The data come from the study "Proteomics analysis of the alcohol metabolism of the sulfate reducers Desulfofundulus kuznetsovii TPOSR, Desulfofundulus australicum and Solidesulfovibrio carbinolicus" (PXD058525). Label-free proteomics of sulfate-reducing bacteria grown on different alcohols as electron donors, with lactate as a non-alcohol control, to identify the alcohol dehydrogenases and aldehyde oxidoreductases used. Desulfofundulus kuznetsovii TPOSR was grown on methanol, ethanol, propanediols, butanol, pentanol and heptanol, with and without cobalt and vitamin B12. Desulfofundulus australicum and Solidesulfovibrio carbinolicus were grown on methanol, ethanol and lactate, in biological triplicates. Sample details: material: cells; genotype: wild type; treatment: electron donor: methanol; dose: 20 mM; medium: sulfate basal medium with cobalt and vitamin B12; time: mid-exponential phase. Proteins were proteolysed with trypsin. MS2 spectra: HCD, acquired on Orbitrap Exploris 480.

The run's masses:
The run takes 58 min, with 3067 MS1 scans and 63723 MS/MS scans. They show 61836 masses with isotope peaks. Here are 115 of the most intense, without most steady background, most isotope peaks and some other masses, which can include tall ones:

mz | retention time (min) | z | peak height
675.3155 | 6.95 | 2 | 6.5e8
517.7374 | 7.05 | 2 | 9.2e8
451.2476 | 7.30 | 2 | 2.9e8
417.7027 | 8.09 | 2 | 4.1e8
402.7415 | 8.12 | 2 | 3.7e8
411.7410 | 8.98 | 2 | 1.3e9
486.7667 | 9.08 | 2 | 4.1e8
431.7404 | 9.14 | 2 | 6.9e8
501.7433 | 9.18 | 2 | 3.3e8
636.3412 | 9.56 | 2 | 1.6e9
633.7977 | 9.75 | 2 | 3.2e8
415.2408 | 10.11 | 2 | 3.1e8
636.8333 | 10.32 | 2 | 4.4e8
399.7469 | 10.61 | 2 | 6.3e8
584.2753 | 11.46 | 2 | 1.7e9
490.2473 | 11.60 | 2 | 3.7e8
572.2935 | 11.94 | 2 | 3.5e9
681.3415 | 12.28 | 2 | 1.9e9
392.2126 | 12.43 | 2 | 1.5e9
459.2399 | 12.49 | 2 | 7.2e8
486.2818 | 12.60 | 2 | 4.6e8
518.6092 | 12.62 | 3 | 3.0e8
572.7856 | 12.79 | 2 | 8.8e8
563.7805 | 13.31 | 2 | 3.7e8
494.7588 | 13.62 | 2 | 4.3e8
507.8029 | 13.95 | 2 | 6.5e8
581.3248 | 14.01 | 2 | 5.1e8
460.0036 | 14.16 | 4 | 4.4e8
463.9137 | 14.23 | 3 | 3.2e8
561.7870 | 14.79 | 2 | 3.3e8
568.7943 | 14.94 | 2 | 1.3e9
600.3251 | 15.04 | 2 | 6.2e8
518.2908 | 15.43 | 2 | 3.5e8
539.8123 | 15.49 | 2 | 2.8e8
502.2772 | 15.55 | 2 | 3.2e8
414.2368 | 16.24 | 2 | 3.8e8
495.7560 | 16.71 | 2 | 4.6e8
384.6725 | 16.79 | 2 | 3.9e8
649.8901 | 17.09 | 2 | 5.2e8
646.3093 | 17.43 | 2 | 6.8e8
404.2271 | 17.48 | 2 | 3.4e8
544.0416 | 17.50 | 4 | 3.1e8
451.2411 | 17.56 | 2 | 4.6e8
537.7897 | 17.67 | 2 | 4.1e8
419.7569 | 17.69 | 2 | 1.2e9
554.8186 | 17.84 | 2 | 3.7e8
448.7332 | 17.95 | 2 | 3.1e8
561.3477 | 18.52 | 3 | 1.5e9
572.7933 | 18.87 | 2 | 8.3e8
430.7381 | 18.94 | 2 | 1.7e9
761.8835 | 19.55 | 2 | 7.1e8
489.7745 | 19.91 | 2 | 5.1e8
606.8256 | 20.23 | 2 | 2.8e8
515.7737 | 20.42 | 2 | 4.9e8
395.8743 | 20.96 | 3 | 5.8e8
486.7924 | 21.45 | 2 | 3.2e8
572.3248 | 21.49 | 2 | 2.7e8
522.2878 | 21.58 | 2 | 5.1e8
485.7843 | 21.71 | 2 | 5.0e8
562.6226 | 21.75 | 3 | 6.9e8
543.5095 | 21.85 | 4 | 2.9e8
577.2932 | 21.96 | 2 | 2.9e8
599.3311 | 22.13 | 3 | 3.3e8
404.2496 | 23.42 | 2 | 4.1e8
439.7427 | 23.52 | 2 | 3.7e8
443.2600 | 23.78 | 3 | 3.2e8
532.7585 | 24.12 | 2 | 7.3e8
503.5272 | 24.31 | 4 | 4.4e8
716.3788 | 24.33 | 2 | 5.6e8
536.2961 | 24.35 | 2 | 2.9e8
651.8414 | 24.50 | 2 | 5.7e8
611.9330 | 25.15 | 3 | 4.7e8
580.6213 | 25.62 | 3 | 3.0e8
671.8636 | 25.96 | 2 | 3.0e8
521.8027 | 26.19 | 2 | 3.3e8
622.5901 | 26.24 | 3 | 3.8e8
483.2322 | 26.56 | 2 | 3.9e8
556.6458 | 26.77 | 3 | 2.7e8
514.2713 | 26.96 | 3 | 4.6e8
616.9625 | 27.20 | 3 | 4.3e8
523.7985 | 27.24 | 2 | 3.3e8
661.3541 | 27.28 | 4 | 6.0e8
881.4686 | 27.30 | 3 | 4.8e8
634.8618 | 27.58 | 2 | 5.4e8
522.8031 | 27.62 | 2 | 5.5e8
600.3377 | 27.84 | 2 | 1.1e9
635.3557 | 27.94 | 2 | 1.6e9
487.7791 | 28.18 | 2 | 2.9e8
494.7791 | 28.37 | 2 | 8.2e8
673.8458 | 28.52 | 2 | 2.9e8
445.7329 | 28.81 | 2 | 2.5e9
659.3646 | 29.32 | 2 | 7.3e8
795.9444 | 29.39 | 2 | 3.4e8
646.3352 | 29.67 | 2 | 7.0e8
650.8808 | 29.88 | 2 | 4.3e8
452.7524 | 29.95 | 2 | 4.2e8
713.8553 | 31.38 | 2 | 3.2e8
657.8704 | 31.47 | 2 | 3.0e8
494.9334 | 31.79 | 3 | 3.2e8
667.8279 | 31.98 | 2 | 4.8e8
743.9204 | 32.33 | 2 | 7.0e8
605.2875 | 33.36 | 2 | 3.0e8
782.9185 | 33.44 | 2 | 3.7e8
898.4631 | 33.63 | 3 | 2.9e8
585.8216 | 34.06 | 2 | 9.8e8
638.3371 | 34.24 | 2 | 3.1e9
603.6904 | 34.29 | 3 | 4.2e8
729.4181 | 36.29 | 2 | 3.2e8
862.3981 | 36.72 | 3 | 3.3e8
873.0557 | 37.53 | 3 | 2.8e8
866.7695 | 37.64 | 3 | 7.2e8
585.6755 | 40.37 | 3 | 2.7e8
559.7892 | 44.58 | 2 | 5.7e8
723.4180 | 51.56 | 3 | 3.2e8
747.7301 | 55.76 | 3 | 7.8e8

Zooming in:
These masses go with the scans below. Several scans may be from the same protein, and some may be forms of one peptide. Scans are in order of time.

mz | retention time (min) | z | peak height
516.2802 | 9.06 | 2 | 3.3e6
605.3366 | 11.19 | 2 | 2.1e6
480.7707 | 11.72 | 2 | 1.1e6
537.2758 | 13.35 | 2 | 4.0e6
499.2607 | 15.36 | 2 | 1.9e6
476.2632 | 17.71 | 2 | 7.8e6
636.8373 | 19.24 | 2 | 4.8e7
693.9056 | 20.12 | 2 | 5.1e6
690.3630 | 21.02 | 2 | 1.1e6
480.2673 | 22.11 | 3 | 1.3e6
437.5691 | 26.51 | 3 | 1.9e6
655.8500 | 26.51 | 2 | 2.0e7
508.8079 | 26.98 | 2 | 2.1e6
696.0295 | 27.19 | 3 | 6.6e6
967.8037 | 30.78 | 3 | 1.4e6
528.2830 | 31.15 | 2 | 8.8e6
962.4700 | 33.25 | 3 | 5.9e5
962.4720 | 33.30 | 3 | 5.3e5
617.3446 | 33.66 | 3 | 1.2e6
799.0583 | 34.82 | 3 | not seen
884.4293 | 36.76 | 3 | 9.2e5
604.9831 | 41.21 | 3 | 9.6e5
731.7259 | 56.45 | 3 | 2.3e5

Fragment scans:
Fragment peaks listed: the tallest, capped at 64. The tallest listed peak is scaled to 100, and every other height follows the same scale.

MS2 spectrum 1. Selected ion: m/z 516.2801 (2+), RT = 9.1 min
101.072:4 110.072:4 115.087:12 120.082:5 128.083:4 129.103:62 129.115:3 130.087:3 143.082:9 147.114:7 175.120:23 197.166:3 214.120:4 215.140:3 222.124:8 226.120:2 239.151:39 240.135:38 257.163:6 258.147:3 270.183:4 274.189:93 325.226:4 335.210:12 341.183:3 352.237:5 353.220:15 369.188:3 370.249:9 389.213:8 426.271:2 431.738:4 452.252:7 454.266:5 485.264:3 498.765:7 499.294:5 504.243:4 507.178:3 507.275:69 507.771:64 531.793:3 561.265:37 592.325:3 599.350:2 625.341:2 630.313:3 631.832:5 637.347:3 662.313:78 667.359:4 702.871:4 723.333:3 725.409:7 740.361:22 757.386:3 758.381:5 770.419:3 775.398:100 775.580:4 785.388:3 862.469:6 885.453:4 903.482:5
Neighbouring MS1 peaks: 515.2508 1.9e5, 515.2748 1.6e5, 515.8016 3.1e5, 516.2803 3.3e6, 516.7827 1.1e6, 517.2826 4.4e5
Sequences that fit:
1) QKLTGDDVR: firm
Fragment ions: y7 at 775.398, y2 at 274.189, y6 at 662.313, precursor-18^2+ at 507.275, precursor-17^2+ at 507.771, b2-18 at 239.151, b2-17 at 240.135, y5 at 561.265, y1 at 175.120, b7-18 at 740.361, b3-17 at 353.220, b3 at 370.249, y3 at 389.213, y8^2+ at 452.252, b2 at 257.163, b4-17 at 454.266, b3-18 at 352.237, y4 at 504.243, a1 at 101.072, imm. R at 129.115, y7-18 at 757.386, internal-LT at 215.140, b6-18 at 625.341

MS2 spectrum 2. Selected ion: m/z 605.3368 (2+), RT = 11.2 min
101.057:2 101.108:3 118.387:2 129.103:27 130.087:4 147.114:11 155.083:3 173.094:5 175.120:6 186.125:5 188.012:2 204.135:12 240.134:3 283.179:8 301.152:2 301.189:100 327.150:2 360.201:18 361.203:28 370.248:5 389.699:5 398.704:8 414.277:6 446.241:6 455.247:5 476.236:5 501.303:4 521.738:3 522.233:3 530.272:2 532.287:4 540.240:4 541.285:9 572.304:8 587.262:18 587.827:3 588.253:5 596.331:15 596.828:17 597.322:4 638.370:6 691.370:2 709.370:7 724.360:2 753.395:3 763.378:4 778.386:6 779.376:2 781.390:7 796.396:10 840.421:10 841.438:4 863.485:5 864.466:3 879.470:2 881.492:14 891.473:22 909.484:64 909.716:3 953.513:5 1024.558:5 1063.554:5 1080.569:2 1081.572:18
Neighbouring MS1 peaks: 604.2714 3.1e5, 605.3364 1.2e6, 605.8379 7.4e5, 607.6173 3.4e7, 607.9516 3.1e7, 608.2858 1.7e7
Sequences that fit:
1) KGALSDHSLPGK: firm
Fragment ions: y3 at 301.189, b9 at 909.484, y1-18 at 129.103, b9-18 at 891.473, y11 at 1081.572, precursor-17^2+ at 596.828, precursor-18^2+ at 596.331, a9 at 881.492, y2 at 204.135, y1 at 147.114, y8 at 840.421, b8 at 796.396, y11^2+ at 541.285, b6 at 572.304, y3-18 at 283.179, b8^2+ at 398.704, b7 at 709.370, y6 at 638.370, b9-18^2+ at 446.241, y4 at 414.277, b8-18 at 778.386, b8-18^2+ at 389.699, b2 at 186.125, b11 at 1063.554, b9^2+ at 455.247, y10 at 1024.558, b4 at 370.248, y9 at 953.513, y1-17 at 130.087, b11^2+ at 532.287, y5 at 501.303, a1 at 101.108, y7 at 753.395, internal-PG at 155.083, b3-17 at 240.134, b8-17 at 779.376, b7-18 at 691.370

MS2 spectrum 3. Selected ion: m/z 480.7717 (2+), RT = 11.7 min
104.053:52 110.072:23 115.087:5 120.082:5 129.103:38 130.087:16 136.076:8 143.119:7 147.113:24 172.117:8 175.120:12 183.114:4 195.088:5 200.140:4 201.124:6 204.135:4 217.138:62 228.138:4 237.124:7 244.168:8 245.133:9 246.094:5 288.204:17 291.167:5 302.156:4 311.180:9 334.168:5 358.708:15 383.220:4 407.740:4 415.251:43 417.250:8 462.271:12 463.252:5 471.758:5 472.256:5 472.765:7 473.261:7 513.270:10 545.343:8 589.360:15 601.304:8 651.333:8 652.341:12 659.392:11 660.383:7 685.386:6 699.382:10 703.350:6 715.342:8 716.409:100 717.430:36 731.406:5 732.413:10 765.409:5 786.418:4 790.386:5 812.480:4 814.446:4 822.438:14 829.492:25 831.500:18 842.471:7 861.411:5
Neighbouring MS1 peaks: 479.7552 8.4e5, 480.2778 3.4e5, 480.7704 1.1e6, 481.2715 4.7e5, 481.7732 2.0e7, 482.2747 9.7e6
Sequences that fit:
1) MLGNKEIR: firm
Fragment ions: y6 at 716.409, a2 at 217.138, imm. M at 104.053, y7^2+ at 415.251, y7 at 829.492, y2 at 288.204, y6^2+ at 358.708, y1 at 175.120, y5 at 659.392, y6-17 at 699.382, b2 at 245.133, y4 at 545.343, y3 at 417.250, precursor-17^2+ at 472.256, b7 at 786.418, b3 at 302.156

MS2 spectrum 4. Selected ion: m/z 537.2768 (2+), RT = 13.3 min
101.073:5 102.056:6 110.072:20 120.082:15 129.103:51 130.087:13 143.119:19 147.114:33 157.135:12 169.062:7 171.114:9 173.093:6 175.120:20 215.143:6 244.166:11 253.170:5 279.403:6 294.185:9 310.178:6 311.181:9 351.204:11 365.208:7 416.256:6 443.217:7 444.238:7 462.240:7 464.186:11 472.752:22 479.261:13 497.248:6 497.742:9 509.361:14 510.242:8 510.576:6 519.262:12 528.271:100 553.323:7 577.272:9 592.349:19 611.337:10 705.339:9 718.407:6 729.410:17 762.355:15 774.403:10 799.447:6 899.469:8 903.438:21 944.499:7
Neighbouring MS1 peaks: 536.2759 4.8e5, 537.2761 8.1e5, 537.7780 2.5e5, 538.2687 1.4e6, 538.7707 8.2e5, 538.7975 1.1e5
Sequences that fit:
1) EGGTHLQGFK: firm
Fragment ions: precursor-18^2+ at 528.271, y1-18 at 129.103, y1 at 147.114, y9^2+ at 472.752, imm. H at 110.072, y5 at 592.349, y6 at 729.410, b8-18 at 762.355, imm. F at 120.082, y1-17 at 130.087, y4 at 479.261, y3 at 351.204, b5-18 at 464.186, y2 at 294.185, b6-18 at 577.272, b7-18 at 705.339, y6^2+ at 365.208, y9 at 944.499, y8^2+ at 444.238, b2-18 at 169.062, y4-17 at 462.240, a1 at 102.056, imm. Q at 101.073

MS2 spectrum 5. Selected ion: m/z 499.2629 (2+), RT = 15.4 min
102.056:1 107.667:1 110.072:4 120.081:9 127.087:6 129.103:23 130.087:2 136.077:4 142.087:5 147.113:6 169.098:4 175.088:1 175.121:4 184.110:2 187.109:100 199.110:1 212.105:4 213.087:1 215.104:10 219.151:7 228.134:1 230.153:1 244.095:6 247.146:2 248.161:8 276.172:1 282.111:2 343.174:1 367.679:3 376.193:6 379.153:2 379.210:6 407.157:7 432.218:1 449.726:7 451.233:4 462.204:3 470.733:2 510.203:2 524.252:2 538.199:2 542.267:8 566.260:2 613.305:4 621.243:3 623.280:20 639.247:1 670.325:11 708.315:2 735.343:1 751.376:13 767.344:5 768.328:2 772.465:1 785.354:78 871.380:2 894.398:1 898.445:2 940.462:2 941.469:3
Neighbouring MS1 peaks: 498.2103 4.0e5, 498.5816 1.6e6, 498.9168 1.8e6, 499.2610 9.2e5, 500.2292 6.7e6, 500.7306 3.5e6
Sequences that fit:
1) VFKGDFER: firm
Fragment ions: y5 at 623.280, y6 at 751.376, imm. F at 120.081, y7^2+ at 449.726, a2 at 219.151, y6^2+ at 376.193, y3 at 451.233, y1 at 175.121, y6-17^2+ at 367.679, y7 at 898.445, y4 at 566.260, b2 at 247.146, imm. E at 102.056
Probably mixed in: DVDGAYMTK (2+, m/z 500.23): y1 at 147.113, b2 at 215.104, y2 at 248.161, y4 at 542.267, y5 at 613.305, y6 at 670.325, y7 at 785.354

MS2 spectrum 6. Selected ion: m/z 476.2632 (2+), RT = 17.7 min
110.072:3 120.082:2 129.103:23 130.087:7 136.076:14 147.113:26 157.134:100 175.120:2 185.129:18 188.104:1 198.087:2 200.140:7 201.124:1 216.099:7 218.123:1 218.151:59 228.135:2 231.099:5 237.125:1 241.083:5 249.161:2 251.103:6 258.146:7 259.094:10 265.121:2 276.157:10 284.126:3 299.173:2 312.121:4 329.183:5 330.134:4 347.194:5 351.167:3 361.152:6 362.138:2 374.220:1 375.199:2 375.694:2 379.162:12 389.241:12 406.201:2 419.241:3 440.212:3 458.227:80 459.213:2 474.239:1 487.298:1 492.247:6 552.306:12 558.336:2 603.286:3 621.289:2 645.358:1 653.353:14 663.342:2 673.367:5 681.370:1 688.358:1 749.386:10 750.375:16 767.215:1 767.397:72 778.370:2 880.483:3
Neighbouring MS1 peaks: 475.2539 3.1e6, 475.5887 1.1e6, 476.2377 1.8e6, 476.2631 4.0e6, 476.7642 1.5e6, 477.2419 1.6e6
Sequences that fit:
1) AINTYIEK: firm
Fragment ions: a2 at 157.134, y6 at 767.397, y1 at 147.113, y1-18 at 129.103, b2 at 185.129, y6-17 at 750.375, y5 at 653.353, imm. Y at 136.076, y3 at 389.241, internal-NTY at 379.162, y4 at 552.306, y2 at 276.157, y6-18 at 749.386, internal-IN-28 at 200.140, y1-17 at 130.087, y2-18 at 258.146, internal-NT at 216.099, internal-INTY at 492.247, internal-NTY-18 at 361.152, internal-INT at 329.183, y7 at 880.483, internal-TY at 265.121, internal-YIE at 406.201, b3 at 299.173, y6-18^2+ at 375.199, internal-IN at 228.135, internal-NT-18 at 198.087, internal-NT-28 at 188.104, internal-TY-28 at 237.125

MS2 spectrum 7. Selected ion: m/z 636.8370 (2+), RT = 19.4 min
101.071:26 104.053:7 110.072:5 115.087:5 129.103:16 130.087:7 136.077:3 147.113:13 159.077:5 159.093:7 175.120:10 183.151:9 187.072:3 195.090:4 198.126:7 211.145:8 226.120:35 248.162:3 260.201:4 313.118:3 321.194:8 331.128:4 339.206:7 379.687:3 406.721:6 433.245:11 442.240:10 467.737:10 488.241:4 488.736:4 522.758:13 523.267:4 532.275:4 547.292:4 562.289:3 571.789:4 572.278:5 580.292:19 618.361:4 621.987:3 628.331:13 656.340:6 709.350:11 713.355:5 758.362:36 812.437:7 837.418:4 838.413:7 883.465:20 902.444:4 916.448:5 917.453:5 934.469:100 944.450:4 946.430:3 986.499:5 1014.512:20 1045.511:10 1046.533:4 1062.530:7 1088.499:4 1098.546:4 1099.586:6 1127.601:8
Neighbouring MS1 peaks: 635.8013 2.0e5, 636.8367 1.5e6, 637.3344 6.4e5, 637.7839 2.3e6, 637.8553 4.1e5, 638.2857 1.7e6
Sequences that fit:
1) LPQPQFEGQTK: firm
Fragment ions: y8 at 934.469, internal-PQ at 226.120, imm. Q at 101.071, y10^2+ at 580.292, y1-18 at 129.103, precursor-17^2+ at 628.331, y1 at 147.113, y9-18^2+ at 522.758, y6 at 709.350, y4 at 433.245, y9-17 at 1045.511, y8^2+ at 467.737, a2 at 183.151, b2 at 211.145, b3-18 at 321.194, b3 at 339.206, y1-17 at 130.087, y9 at 1062.530, internal-PQ-28 at 198.126, y8-17 at 917.453, internal-EG-28 at 159.077, y8-18 at 916.448, y10-17^2+ at 571.789, b5-17 at 547.292, y7 at 837.418, y5 at 562.289, internal-EG at 187.072, y2 at 248.162

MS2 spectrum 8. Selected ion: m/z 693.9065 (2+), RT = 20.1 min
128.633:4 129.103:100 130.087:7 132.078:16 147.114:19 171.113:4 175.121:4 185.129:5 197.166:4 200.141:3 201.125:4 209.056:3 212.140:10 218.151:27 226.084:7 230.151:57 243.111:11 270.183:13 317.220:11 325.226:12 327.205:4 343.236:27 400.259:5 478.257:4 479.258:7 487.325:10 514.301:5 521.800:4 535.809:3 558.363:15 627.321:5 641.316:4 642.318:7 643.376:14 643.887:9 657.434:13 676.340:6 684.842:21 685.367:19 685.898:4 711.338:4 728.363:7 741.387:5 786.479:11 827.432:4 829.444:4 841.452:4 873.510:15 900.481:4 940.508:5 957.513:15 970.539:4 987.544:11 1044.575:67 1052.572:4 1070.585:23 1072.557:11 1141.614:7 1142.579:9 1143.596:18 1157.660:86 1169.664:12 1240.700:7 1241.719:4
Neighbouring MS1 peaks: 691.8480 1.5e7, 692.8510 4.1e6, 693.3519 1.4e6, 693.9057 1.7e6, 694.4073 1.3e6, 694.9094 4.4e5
Sequences that fit:
1) TKLGNSEVAGLVAK: firm
Fragment ions: y1-18 at 129.103, y12 at 1157.660, y11 at 1044.575, b2 at 230.151, y2 at 218.151, b3 at 343.236, b11 at 1070.585, y1 at 147.114, y9 at 873.510, b10 at 957.513, y6 at 558.363, y13^2+ at 643.376, internal-GLV at 270.183, y7 at 657.434, b12 at 1169.664, b3-18 at 325.226, y10 at 987.544, y3 at 317.220, y8 at 786.479, b2-18 at 212.140, y5 at 487.325, b10^2+ at 479.258, y1-17 at 130.087, b13 at 1240.700, b5 at 514.301, b4 at 400.259, b9 at 900.481, b8 at 829.444, y10-17 at 970.539, b11-18 at 1052.572, internal-LG at 171.113, y2-17 at 201.125, y2-18 at 200.141

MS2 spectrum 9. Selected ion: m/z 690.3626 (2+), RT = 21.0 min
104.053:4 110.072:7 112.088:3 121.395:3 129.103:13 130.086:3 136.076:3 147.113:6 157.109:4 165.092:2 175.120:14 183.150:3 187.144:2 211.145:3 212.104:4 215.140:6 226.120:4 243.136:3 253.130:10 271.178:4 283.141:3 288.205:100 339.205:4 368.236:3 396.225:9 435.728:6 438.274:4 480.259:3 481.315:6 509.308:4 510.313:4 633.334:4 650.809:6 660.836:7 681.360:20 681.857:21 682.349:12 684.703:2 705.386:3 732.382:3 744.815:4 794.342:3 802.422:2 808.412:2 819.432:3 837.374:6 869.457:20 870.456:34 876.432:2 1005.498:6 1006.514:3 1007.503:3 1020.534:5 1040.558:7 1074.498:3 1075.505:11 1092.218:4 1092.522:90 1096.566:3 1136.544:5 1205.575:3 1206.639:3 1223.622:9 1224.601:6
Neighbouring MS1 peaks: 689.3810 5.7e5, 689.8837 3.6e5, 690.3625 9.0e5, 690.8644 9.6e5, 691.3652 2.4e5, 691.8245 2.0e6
Sequences that fit:
1) RPAMYIGSTDIR: good
Fragment ions: y2 at 288.205, b10 at 1092.522, precursor-17^2+ at 681.857, precursor-18^2+ at 681.360, y1 at 175.120, b10-17 at 1075.505, y11 at 1223.622, y1-18 at 157.109, y2-17 at 271.178, imm. M at 104.053, b6 at 732.382, b10-18 at 1074.498, imm. Y at 136.076, b11 at 1205.575, imm. R-17 at 112.088, b8 at 876.432
Probably mixed in: LPQGLPPQDVSAR (2+, m/z 689.38): b2 at 211.145, b3 at 339.205, b4 at 396.225, b5 at 509.308, y8 at 869.457

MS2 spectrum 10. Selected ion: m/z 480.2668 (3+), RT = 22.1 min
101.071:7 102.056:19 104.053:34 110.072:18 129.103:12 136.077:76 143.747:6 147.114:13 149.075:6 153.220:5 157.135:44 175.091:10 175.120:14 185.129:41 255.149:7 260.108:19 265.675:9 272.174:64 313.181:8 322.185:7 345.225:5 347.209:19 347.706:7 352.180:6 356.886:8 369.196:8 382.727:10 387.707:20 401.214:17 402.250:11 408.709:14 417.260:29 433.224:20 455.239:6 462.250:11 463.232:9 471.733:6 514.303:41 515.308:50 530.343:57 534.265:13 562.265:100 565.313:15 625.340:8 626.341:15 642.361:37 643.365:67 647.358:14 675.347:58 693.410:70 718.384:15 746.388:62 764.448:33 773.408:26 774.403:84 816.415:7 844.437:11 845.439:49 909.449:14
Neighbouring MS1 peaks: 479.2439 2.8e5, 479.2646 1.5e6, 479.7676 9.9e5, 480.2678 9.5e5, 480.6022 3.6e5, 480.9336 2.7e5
Sequences that fit:
1) RFEELAYLNRK: firm
Fragment ions: b4 at 562.265, imm. Y at 136.077, y5 at 693.410, b6 at 746.388, b5 at 675.347, y4 at 530.343, y6 at 764.448, y3 at 417.260, b3 at 433.224, imm. E at 102.056, y5^2+ at 347.209, b7 at 909.449, a5 at 647.358, y1 at 147.114, y1-18 at 129.103, y6^2+ at 382.727, y4^2+ at 265.675
Probably mixed in: LAMQLEPR (2+, m/z 479.26): y1 at 175.120, b2 at 185.129, y2 at 272.174, y3 at 401.214, y4 at 514.303, y5 at 642.361, y6 at 773.408, y7 at 844.437

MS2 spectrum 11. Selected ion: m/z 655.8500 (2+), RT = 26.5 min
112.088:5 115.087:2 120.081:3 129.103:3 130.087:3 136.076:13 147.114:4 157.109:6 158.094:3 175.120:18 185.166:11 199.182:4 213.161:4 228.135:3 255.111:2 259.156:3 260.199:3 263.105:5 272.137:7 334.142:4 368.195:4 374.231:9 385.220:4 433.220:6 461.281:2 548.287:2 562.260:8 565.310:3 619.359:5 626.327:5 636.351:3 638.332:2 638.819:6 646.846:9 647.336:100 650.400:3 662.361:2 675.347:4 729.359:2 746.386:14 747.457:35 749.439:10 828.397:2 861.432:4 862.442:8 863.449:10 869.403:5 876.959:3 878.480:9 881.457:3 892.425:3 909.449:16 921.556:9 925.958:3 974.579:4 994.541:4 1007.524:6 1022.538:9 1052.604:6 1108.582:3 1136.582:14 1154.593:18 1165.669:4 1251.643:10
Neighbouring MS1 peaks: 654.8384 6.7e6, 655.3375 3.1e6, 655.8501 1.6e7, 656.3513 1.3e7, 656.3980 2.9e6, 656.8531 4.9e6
Relative to scan 10, the neutral mass is about 128.09 Da lighter. Recurring here: that scan's b3, b4, b5, b6 and b7. Moved by the same mass: scan 10's y5 to 565.310 (y4 here), y6 to 636.351 (y5 here).
Sequences that fit:
1) RFEELAYLNR: firm
Fragment ions: precursor-17^2+ at 647.336, y9 at 1154.593, y1 at 175.120, b7 at 909.449, b9 at 1136.582, b6 at 746.386, imm. Y at 136.076, y6 at 749.439, b8 at 1022.538, precursor-18^2+ at 646.846, y7 at 878.480, b4 at 562.260, y2-17 at 272.137, b3 at 433.220, y8 at 1007.524, y1-18 at 157.109, imm. R-17 at 112.088, b5 at 675.347, a8 at 994.541, y3-17 at 385.220, imm. F at 120.081, internal-LN at 228.135, a9 at 1108.582, b7-17 at 892.425, y1-17 at 158.094, y5 at 636.351, a7 at 881.457, y4 at 565.310, internal-LAYL at 461.281, b6-17 at 729.359, y4-17 at 548.287

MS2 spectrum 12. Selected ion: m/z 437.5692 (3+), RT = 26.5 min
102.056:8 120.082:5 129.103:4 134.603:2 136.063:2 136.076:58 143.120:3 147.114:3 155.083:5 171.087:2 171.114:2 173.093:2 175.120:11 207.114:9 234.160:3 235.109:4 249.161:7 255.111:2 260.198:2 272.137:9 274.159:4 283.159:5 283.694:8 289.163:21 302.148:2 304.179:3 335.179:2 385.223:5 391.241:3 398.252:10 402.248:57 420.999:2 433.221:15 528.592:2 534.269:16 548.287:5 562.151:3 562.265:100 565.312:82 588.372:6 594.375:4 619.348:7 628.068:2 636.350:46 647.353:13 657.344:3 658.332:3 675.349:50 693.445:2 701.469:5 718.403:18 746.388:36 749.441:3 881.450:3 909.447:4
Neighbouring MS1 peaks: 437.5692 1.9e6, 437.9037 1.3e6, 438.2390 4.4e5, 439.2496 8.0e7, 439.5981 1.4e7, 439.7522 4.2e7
Same neutral mass as scan 11, at another charge and at about the same time. The peaks in common include scan 11's b4, b5, b6, b7, y1, y4, y5 and y6.
Sequences that fit:
1) RFEELAYLNR: firm
Fragment ions: b4 at 562.265, y4 at 565.312, imm. Y at 136.076, y3 at 402.248, b5 at 675.349, y5 at 636.350, b6 at 746.388, y2 at 289.163, a4 at 534.269, b3 at 433.221, a5 at 647.353, y1 at 175.120, y2-17 at 272.137, internal-AY-28 at 207.114, imm. E at 102.056, y3-17 at 385.223, y4^2+ at 283.159, imm. F at 120.082, y4-17 at 548.287, b7 at 909.447, internal-AY at 235.109, b2 at 304.179, b5-18 at 657.344, y6 at 749.441, a7 at 881.450
Probably mixed in: LRQPVVVEMLK (3+, m/z 437.93): y1 at 147.114, y2 at 260.198, y3 at 391.241, b3 at 398.252, b5 at 594.375, y5 at 619.348, b6 at 693.445

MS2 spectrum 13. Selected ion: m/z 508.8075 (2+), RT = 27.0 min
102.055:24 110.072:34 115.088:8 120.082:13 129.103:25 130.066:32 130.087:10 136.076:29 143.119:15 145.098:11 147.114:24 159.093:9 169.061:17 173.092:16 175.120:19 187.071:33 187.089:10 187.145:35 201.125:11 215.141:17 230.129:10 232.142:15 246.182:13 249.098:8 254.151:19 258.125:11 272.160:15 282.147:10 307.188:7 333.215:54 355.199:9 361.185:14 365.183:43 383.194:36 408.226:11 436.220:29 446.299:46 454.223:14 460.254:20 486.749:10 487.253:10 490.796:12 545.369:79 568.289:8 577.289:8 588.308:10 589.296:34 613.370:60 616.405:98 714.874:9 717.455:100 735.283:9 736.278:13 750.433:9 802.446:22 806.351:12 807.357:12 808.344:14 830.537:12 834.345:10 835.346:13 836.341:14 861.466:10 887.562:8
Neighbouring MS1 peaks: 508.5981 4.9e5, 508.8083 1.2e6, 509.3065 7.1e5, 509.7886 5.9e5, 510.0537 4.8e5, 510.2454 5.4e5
Sequences that fit:
1) EGLTAVISVK: firm
Fragment ions: y7 at 717.455, y6 at 616.405, y5 at 545.369, y3 at 333.215, y4 at 446.299, b4-18 at 383.194, internal-LT-28 at 187.145, b2 at 187.071, y1-18 at 129.103, y1 at 147.114, a1 at 102.055, internal-LT at 215.141, b2-18 at 169.061, internal-TA at 173.092, a3 at 272.160, y2 at 246.182, y8 at 830.537, internal-IS at 201.125, internal-TA-28 at 145.098, y1-17 at 130.087, b3-18 at 282.147, y9 at 887.562

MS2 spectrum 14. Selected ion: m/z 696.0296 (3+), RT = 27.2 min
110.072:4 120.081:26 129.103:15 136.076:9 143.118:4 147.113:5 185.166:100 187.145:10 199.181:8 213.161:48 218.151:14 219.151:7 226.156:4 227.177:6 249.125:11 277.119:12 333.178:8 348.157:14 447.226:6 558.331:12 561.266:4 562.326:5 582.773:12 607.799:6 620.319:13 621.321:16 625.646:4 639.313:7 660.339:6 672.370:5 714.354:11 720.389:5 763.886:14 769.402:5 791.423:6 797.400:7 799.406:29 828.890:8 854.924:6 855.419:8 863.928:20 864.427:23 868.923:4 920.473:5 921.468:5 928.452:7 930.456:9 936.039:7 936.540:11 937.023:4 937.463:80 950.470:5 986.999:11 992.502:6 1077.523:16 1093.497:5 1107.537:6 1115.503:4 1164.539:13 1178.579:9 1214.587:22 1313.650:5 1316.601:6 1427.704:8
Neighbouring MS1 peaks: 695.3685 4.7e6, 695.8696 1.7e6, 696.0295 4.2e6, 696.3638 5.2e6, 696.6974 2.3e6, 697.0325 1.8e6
Sequences that fit:
1) IVFEAVNVHFEENPKDAK: firm
Fragment ions: a2 at 185.166, y16^2+ at 937.463, b2 at 213.161, y14^2+ at 799.406, imm. F at 120.081, y15^2+ M+1 at 864.427, y10 at 1214.587, y15^2+ at 863.928, y9 at 1077.523, y1-18 at 129.103, y2 at 218.151, internal-FEA at 348.157, y13^2+ at 763.886, internal-FE at 277.119, y5 at 558.331, internal-FE-28 at 249.125, y12^2+ at 714.354, y17^2+ at 986.999, y8 at 930.456, y15-17^2+ at 855.419, y3 at 333.178, y12 at 1427.704, y16-18^2+ at 928.452, y10^2+ at 607.799, internal-VFEA at 447.226, y15-18^2+ at 854.924, y11 at 1313.650, y6 at 672.370, y1 at 147.113, imm. H at 110.072, internal-PK at 226.156

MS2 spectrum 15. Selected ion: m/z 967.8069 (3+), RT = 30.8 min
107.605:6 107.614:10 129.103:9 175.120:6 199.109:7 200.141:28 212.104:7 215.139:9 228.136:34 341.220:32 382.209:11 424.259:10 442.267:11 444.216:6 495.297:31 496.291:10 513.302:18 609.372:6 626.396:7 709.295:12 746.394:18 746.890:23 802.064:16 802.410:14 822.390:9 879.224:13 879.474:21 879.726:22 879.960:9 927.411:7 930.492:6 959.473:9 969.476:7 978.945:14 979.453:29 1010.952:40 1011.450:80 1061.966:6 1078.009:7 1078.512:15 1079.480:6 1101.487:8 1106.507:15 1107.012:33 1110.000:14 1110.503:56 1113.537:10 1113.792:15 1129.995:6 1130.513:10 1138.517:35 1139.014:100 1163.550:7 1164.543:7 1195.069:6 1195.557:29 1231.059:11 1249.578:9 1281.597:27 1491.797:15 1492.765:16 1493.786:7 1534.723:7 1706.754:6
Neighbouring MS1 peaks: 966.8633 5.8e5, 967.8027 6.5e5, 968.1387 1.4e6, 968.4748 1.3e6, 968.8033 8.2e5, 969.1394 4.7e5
Sequences that fit:
1) NLITAIGPTPAM[Oxidation]GDEESEEKEAENLAR: good
Fragment ions: y18^2+ M+1 at 1011.450, y18^2+ at 1010.952, y21^2+ at 1138.517, b2 at 228.136, b21-17^2+ M+1 at 1107.012, b3 at 341.220, b5-18 at 495.297, y18-64^2+ M+1 at 979.453, a2 at 200.141, b5 at 513.302, b21-17^2+ at 1106.507, y7 at 802.410, y18-64^2+ at 978.945, y20^2+ at 1110.000, b4 at 442.267, b4-18 at 424.259, y20-17^2+ at 1101.487, b6 at 626.396, y1 at 175.120, y8 at 930.492, y21-17^2+ at 1129.995, b6-17 at 609.372, y22^2+ at 1195.069

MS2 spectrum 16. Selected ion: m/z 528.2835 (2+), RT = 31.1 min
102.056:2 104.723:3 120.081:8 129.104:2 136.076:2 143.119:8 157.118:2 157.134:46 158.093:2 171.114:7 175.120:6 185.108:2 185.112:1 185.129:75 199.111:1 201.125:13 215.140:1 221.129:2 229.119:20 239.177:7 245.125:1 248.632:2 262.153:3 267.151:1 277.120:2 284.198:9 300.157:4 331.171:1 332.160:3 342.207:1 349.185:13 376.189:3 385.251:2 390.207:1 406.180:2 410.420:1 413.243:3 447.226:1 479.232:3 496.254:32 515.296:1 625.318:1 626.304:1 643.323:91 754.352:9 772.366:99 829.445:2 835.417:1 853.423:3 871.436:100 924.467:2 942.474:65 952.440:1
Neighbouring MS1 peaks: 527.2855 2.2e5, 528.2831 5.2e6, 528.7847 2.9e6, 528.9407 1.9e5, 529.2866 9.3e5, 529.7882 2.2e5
Sequences that fit:
1) IAVEFFSSR: firm
Fragment ions: y7 at 871.436, y6 at 772.366, y5 at 643.323, b2 at 185.129, y8 at 942.474, a2 at 157.134, y4 at 496.254, internal-VE at 229.119, internal-VE-28 at 201.125, y3 at 349.185, b3 at 284.198, y6-18 at 754.352, imm. F at 120.081, internal-AV-28 at 143.119, internal-AV at 171.114, y1 at 175.120, internal-AVE at 300.157, b4 at 413.243, y2 at 262.153, internal-VEF at 376.189, y4-17 at 479.232, y3-17 at 332.160, y7-18 at 853.423, y8-18 at 924.467, internal-EF at 277.120, y1-17 at 158.093, imm. E at 102.056, y4^2+ at 248.632, internal-AVEF at 447.226, y2-17 at 245.125, y3-18 at 331.171, y5-18 at 625.318

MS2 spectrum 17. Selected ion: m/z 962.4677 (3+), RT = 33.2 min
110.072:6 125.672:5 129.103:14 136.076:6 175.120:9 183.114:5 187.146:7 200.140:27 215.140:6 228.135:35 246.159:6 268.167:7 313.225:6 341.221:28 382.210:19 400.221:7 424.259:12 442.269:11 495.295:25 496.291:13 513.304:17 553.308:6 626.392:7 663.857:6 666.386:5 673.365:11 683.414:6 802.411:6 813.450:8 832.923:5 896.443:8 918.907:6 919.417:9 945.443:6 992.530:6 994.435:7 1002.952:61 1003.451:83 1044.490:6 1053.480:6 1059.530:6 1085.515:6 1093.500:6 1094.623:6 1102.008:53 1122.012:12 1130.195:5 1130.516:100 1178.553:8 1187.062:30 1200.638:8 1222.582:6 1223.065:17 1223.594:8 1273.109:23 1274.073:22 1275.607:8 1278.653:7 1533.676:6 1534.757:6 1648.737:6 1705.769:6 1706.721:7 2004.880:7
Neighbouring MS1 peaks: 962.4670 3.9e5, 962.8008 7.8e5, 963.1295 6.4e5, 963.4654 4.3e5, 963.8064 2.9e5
Against scan 15, the neutral mass is about 16.02 Da lighter. Shared peaks include that scan's b2, b3, b4, b5, b6, y1 and y7. Shifted by that mass, divided by the ion's charge: that scan's y18^2+ to 1002.952, y20^2+ to 1102.008, y21^2+ to 1130.516, y22^2+ to 1187.062.
Sequences that fit:
1) NLITAIGPTPAMGDEESEEKEAENLAR: firm
Fragment ions: y21^2+ at 1130.516, y18^2+ M+1 at 1003.451, y18^2+ at 1002.952, y20^2+ at 1102.008, b2 at 228.135, y22^2+ at 1187.062, b3 at 341.221, a2 at 200.140, b5-18 at 495.295, y24^2+ at 1273.109, b5 at 513.304, y21-17^2+ at 1122.012, b4-18 at 424.259, y6 at 673.365, b4 at 442.269, y1 at 175.120, y11 at 1275.607, y22-17^2+ at 1178.553, b6 at 626.392, internal-IT-28 at 187.146, internal-IGP at 268.167, y18-17^2+ at 994.435, y18 at 2004.880, y15 at 1705.769, y20-17^2+ at 1093.500, y19^2+ at 1053.480, y23^2+ at 1222.582, y9 at 1059.530, internal-IT at 215.140, y7 at 802.411, y16^2+ at 918.907, y14 at 1648.737, b7 at 683.414, y2 at 246.159, y19-18^2+ at 1044.490, a3 at 313.225, b7-17 at 666.386

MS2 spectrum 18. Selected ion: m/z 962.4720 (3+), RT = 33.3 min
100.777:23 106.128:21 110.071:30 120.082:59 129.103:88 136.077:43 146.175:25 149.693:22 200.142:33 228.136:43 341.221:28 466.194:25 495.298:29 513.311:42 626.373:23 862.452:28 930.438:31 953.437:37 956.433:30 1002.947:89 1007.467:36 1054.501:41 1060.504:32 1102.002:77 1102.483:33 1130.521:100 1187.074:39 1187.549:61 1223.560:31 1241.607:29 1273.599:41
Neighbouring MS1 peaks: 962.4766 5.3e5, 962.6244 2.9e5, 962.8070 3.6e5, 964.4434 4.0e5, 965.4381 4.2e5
The same precursor as scan 17 and at about the same time. The peaks in common include scan 17's b2, b3, b5, y18^2+, y20^2+, y21^2+ and y22^2+.
Sequences that fit:
1) NLITAIGPTPAMGDEESEEKEAENLAR: tentative
Fragment ions: y21^2+ at 1130.521, y18^2+ at 1002.947, y20^2+ at 1102.002, b2 at 228.136, b5 at 513.311, y22^2+ at 1187.074, a2 at 200.142, b5-18 at 495.298, b3 at 341.221

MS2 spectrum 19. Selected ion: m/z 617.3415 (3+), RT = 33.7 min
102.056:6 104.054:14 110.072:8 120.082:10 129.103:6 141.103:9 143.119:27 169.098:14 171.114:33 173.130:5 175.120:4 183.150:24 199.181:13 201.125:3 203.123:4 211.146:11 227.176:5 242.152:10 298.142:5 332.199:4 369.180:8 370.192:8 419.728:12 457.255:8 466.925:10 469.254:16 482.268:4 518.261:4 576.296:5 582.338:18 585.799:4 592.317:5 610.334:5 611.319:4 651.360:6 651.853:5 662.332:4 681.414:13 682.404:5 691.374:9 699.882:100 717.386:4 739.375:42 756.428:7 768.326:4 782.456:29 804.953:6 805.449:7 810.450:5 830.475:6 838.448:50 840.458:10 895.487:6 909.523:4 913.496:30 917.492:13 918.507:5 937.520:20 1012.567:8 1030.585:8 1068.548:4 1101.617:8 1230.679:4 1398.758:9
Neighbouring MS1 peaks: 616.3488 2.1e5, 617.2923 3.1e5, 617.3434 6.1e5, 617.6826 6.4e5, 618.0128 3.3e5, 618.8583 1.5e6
Sequences that fit:
1) EGRPAVEVVMTVLHAGGK: firm
Fragment ions: b8 at 838.448, b7 at 739.375, y9 at 913.496, y8 at 782.456, b9 at 937.520, y6 at 582.338, y5 at 469.254, imm. M at 104.054, internal-PA at 169.098, y7 at 681.414, b8^2+ at 419.728, internal-PA-28 at 141.103, b13^2+ at 691.374, y10 at 1012.567, b7^2+ at 370.192, y9^2+ at 457.255, imm. H at 110.072, y9-18 at 895.487, y1-18 at 129.103, a1 at 102.056, b11-18^2+ at 576.296, a8 at 810.450, internal-TV-28 at 173.130, b6 at 610.334, b6-18 at 592.317, b10 at 1068.548, a9 at 909.523, y4 at 332.199, internal-TV at 201.125
Probably mixed in: GLAPIPAEALSLNKNWR (3+, m/z 617.35): b2 at 171.114, y1 at 175.120, b3 at 242.152, y5 at 717.386, y8 at 1030.585, y9 at 1101.617, y12 at 1398.758

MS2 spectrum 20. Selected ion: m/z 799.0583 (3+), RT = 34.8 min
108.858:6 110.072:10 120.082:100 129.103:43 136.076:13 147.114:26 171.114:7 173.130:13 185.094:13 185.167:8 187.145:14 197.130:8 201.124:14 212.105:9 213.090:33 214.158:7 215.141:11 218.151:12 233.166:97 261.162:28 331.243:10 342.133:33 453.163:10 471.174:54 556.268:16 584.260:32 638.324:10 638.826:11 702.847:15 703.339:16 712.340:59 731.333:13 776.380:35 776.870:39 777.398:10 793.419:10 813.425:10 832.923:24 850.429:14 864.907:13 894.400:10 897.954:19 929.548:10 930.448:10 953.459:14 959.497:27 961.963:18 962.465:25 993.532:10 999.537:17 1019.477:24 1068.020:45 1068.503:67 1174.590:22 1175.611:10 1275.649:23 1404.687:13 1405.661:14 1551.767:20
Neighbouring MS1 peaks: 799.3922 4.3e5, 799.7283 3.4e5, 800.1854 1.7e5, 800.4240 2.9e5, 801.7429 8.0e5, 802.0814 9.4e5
Sequences that fit:
1) FLPDEEIFETSQFNHETLAK: firm
Fragment ions: imm. F at 120.082, a2 at 233.166, y18^3+ at 712.340, internal-PDEE at 471.174, y18^2+ at 1068.020, y1-18 at 129.103, y13^2+ at 776.380, internal-PD at 213.090, internal-PDE at 342.133, internal-PDEEI at 584.260, b2 at 261.162, y8 at 959.497, y1 at 147.114, y16^2+ M+1 at 962.465, y14^2+ at 832.923, y17^2+ at 1019.477, y11 at 1275.649, y10 at 1174.590, y13 at 1551.767, y16^2+ at 961.963, a6 at 703.339, y12^2+ at 702.847, y16-17^2+ at 953.459, y2-17 at 201.124, internal-TL-28 at 187.145, internal-PD-28 at 185.094, y12 at 1404.687, b6 at 731.333, y2 at 218.151, y11^2+ M+1 at 638.826, internal-TL at 215.141, y11^2+ at 638.324, imm. H at 110.072, internal-TL-18 at 197.130

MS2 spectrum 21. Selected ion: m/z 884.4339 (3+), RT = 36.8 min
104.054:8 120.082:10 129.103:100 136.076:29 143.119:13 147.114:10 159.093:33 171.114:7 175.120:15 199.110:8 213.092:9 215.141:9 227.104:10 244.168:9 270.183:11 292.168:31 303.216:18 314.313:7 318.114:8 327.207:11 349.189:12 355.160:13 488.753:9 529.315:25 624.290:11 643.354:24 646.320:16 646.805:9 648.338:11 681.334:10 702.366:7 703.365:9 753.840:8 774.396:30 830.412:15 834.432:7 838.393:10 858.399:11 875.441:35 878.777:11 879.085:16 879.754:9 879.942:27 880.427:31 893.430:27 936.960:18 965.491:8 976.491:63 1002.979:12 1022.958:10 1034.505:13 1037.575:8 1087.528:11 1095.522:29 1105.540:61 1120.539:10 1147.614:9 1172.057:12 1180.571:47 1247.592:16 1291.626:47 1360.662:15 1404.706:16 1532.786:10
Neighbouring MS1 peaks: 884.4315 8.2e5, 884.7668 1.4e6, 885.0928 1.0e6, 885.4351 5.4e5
Sequences that fit:
1) YKGLGEMNPEQLWETTMNPEKR: firm
Fragment ions: y8 at 976.491, y9 at 1105.540, y10 at 1291.626, y20^2+ at 1180.571, y7 at 875.441, imm. W at 159.093, b2 at 292.168, b15-17^2+ at 880.427, y6 at 774.396, imm. Y at 136.076, y18^2+ at 1095.522, y14^2+ at 879.942, b8 at 893.430, y4 at 529.315, y5 at 643.354, y15^2+ at 936.960, y2 at 303.216, b11 at 1247.592, y10^2+ at 646.320, y11 at 1404.706, y1 at 175.120, b12 at 1360.662, internal-GL-28 at 143.119, y20-17^2+ at 1172.057, b3 at 349.189, b11^2+ at 624.290, y9-18 at 1087.528, b6 at 648.338, y7-17 at 858.399, internal-PE at 227.104, y12 at 1532.786, b14^2+ at 838.393, y8^2+ at 488.753, internal-PE-28 at 199.110, internal-GEM at 318.114, imm. M at 104.054, internal-GL at 171.114

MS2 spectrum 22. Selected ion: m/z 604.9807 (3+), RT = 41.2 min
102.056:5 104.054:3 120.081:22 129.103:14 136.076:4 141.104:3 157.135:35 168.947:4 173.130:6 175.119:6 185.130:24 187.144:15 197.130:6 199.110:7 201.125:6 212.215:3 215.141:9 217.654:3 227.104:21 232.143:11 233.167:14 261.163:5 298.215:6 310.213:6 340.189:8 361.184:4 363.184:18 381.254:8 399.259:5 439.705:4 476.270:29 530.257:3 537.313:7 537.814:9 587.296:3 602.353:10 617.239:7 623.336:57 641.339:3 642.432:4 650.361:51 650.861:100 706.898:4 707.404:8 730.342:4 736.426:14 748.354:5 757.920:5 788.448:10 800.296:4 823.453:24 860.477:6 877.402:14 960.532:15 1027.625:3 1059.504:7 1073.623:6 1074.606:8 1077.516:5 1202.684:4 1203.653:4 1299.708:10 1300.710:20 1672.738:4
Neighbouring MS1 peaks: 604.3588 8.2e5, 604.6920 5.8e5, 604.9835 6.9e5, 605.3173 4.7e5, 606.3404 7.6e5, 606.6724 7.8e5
Sequences that fit:
1) FIKDDEELSLFLMGR: firm
Fragment ions: y5 at 623.336, y4 at 476.270, y7 at 823.453, imm. F at 120.081, y3 at 363.184, y6 at 736.426, a2 at 233.167, b7 at 877.402, y2 at 232.143, b9-18 at 1059.504, y1 at 175.119, b2 at 261.163, b6 at 748.354, b9 at 1077.516, imm. E at 102.056, b6-18 at 730.342, b9-18^2+ at 530.257, imm. M at 104.054, b10-17^2+ at 587.296
Probably mixed in: ALLTIPEITAWKIEGR (3+, m/z 604.36): b2 at 185.130, b3 at 298.215, y3 at 361.184, y6 at 788.448, y8 at 960.532, y9 at 1073.623, y11 at 1299.708

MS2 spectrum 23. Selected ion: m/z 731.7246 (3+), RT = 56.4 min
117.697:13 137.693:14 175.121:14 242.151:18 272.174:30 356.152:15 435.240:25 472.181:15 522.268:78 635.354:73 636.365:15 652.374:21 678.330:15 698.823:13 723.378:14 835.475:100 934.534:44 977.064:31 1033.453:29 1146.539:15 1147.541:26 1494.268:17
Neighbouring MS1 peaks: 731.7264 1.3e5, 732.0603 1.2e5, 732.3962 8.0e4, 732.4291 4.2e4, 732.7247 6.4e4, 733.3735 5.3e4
Sequences that fit:
1) EAGSYGLPEELLVSLLSYPR: good
Fragment ions: y7 at 835.475, y4 at 522.268, y5 at 635.354, y8 at 934.534, y2 at 272.174, b10 at 1033.453, y3 at 435.240, y11-18^2+ at 636.365, b11 at 1146.539, y1 at 175.121

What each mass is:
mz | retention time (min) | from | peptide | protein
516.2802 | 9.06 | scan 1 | QKLTGDDVR | gyrB
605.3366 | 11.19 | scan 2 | KGALSDHSLPGK | gyrB
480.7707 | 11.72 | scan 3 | MLGNKEIR | gyrB
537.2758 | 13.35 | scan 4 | EGGTHLQGFK | gyrB
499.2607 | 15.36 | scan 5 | VFKGDFER | gyrB
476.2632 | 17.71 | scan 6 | AINTYIEK | gyrB
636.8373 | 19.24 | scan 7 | LPQPQFEGQTK | gyrB
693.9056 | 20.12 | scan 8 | TKLGNSEVAGLVAK | gyrB
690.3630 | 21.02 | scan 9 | RPAMYIGSTDIR | gyrB
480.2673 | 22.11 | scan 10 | RFEELAYLNRK | gyrB
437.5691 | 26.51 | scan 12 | RFEELAYLNR | gyrB
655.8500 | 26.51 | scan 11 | RFEELAYLNR | gyrB
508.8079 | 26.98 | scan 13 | EGLTAVISVK | gyrB
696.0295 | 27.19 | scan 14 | IVFEAVNVHFEENPKDAK | gyrB
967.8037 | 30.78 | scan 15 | NLITAIGPTPAM[Oxidation]GDEESEEKEAENLAR | gyrB
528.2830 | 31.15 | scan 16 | IAVEFFSSR | gyrB
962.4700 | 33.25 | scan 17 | NLITAIGPTPAMGDEESEEKEAENLAR | gyrB
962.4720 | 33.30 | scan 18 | NLITAIGPTPAMGDEESEEKEAENLAR (uncertain) | gyrB, if the peptide is right
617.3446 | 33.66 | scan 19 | EGRPAVEVVMTVLHAGGK | gyrB
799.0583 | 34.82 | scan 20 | FLPDEEIFETSQFNHETLAK | gyrB
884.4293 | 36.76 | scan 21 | YKGLGEMNPEQLWETTMNPEKR | gyrB
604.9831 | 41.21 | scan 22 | FIKDDEELSLFLMGR | gyrB
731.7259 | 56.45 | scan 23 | EAGSYGLPEELLVSLLSYPR | gyrB

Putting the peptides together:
- Scans 1, 2, 3, 4, 5, 6, 7, 8, 9, 10, 11, 12, 13, 14, 15, 16, 17, 19, 20, 21, 22 and 23: 20 peptides of DNA gyrase subunit B (gyrB, A0A4V0YQB4, Solidesulfovibrio carbinolicus). These scans cover residues 27-38, 90-107, 173-203, 279-288, 294-301, 310-371, 397-408, 463-497, 547-569, 604-623, 676-684 and 739-760 of its 804 residues. Scan 18 may belong here too.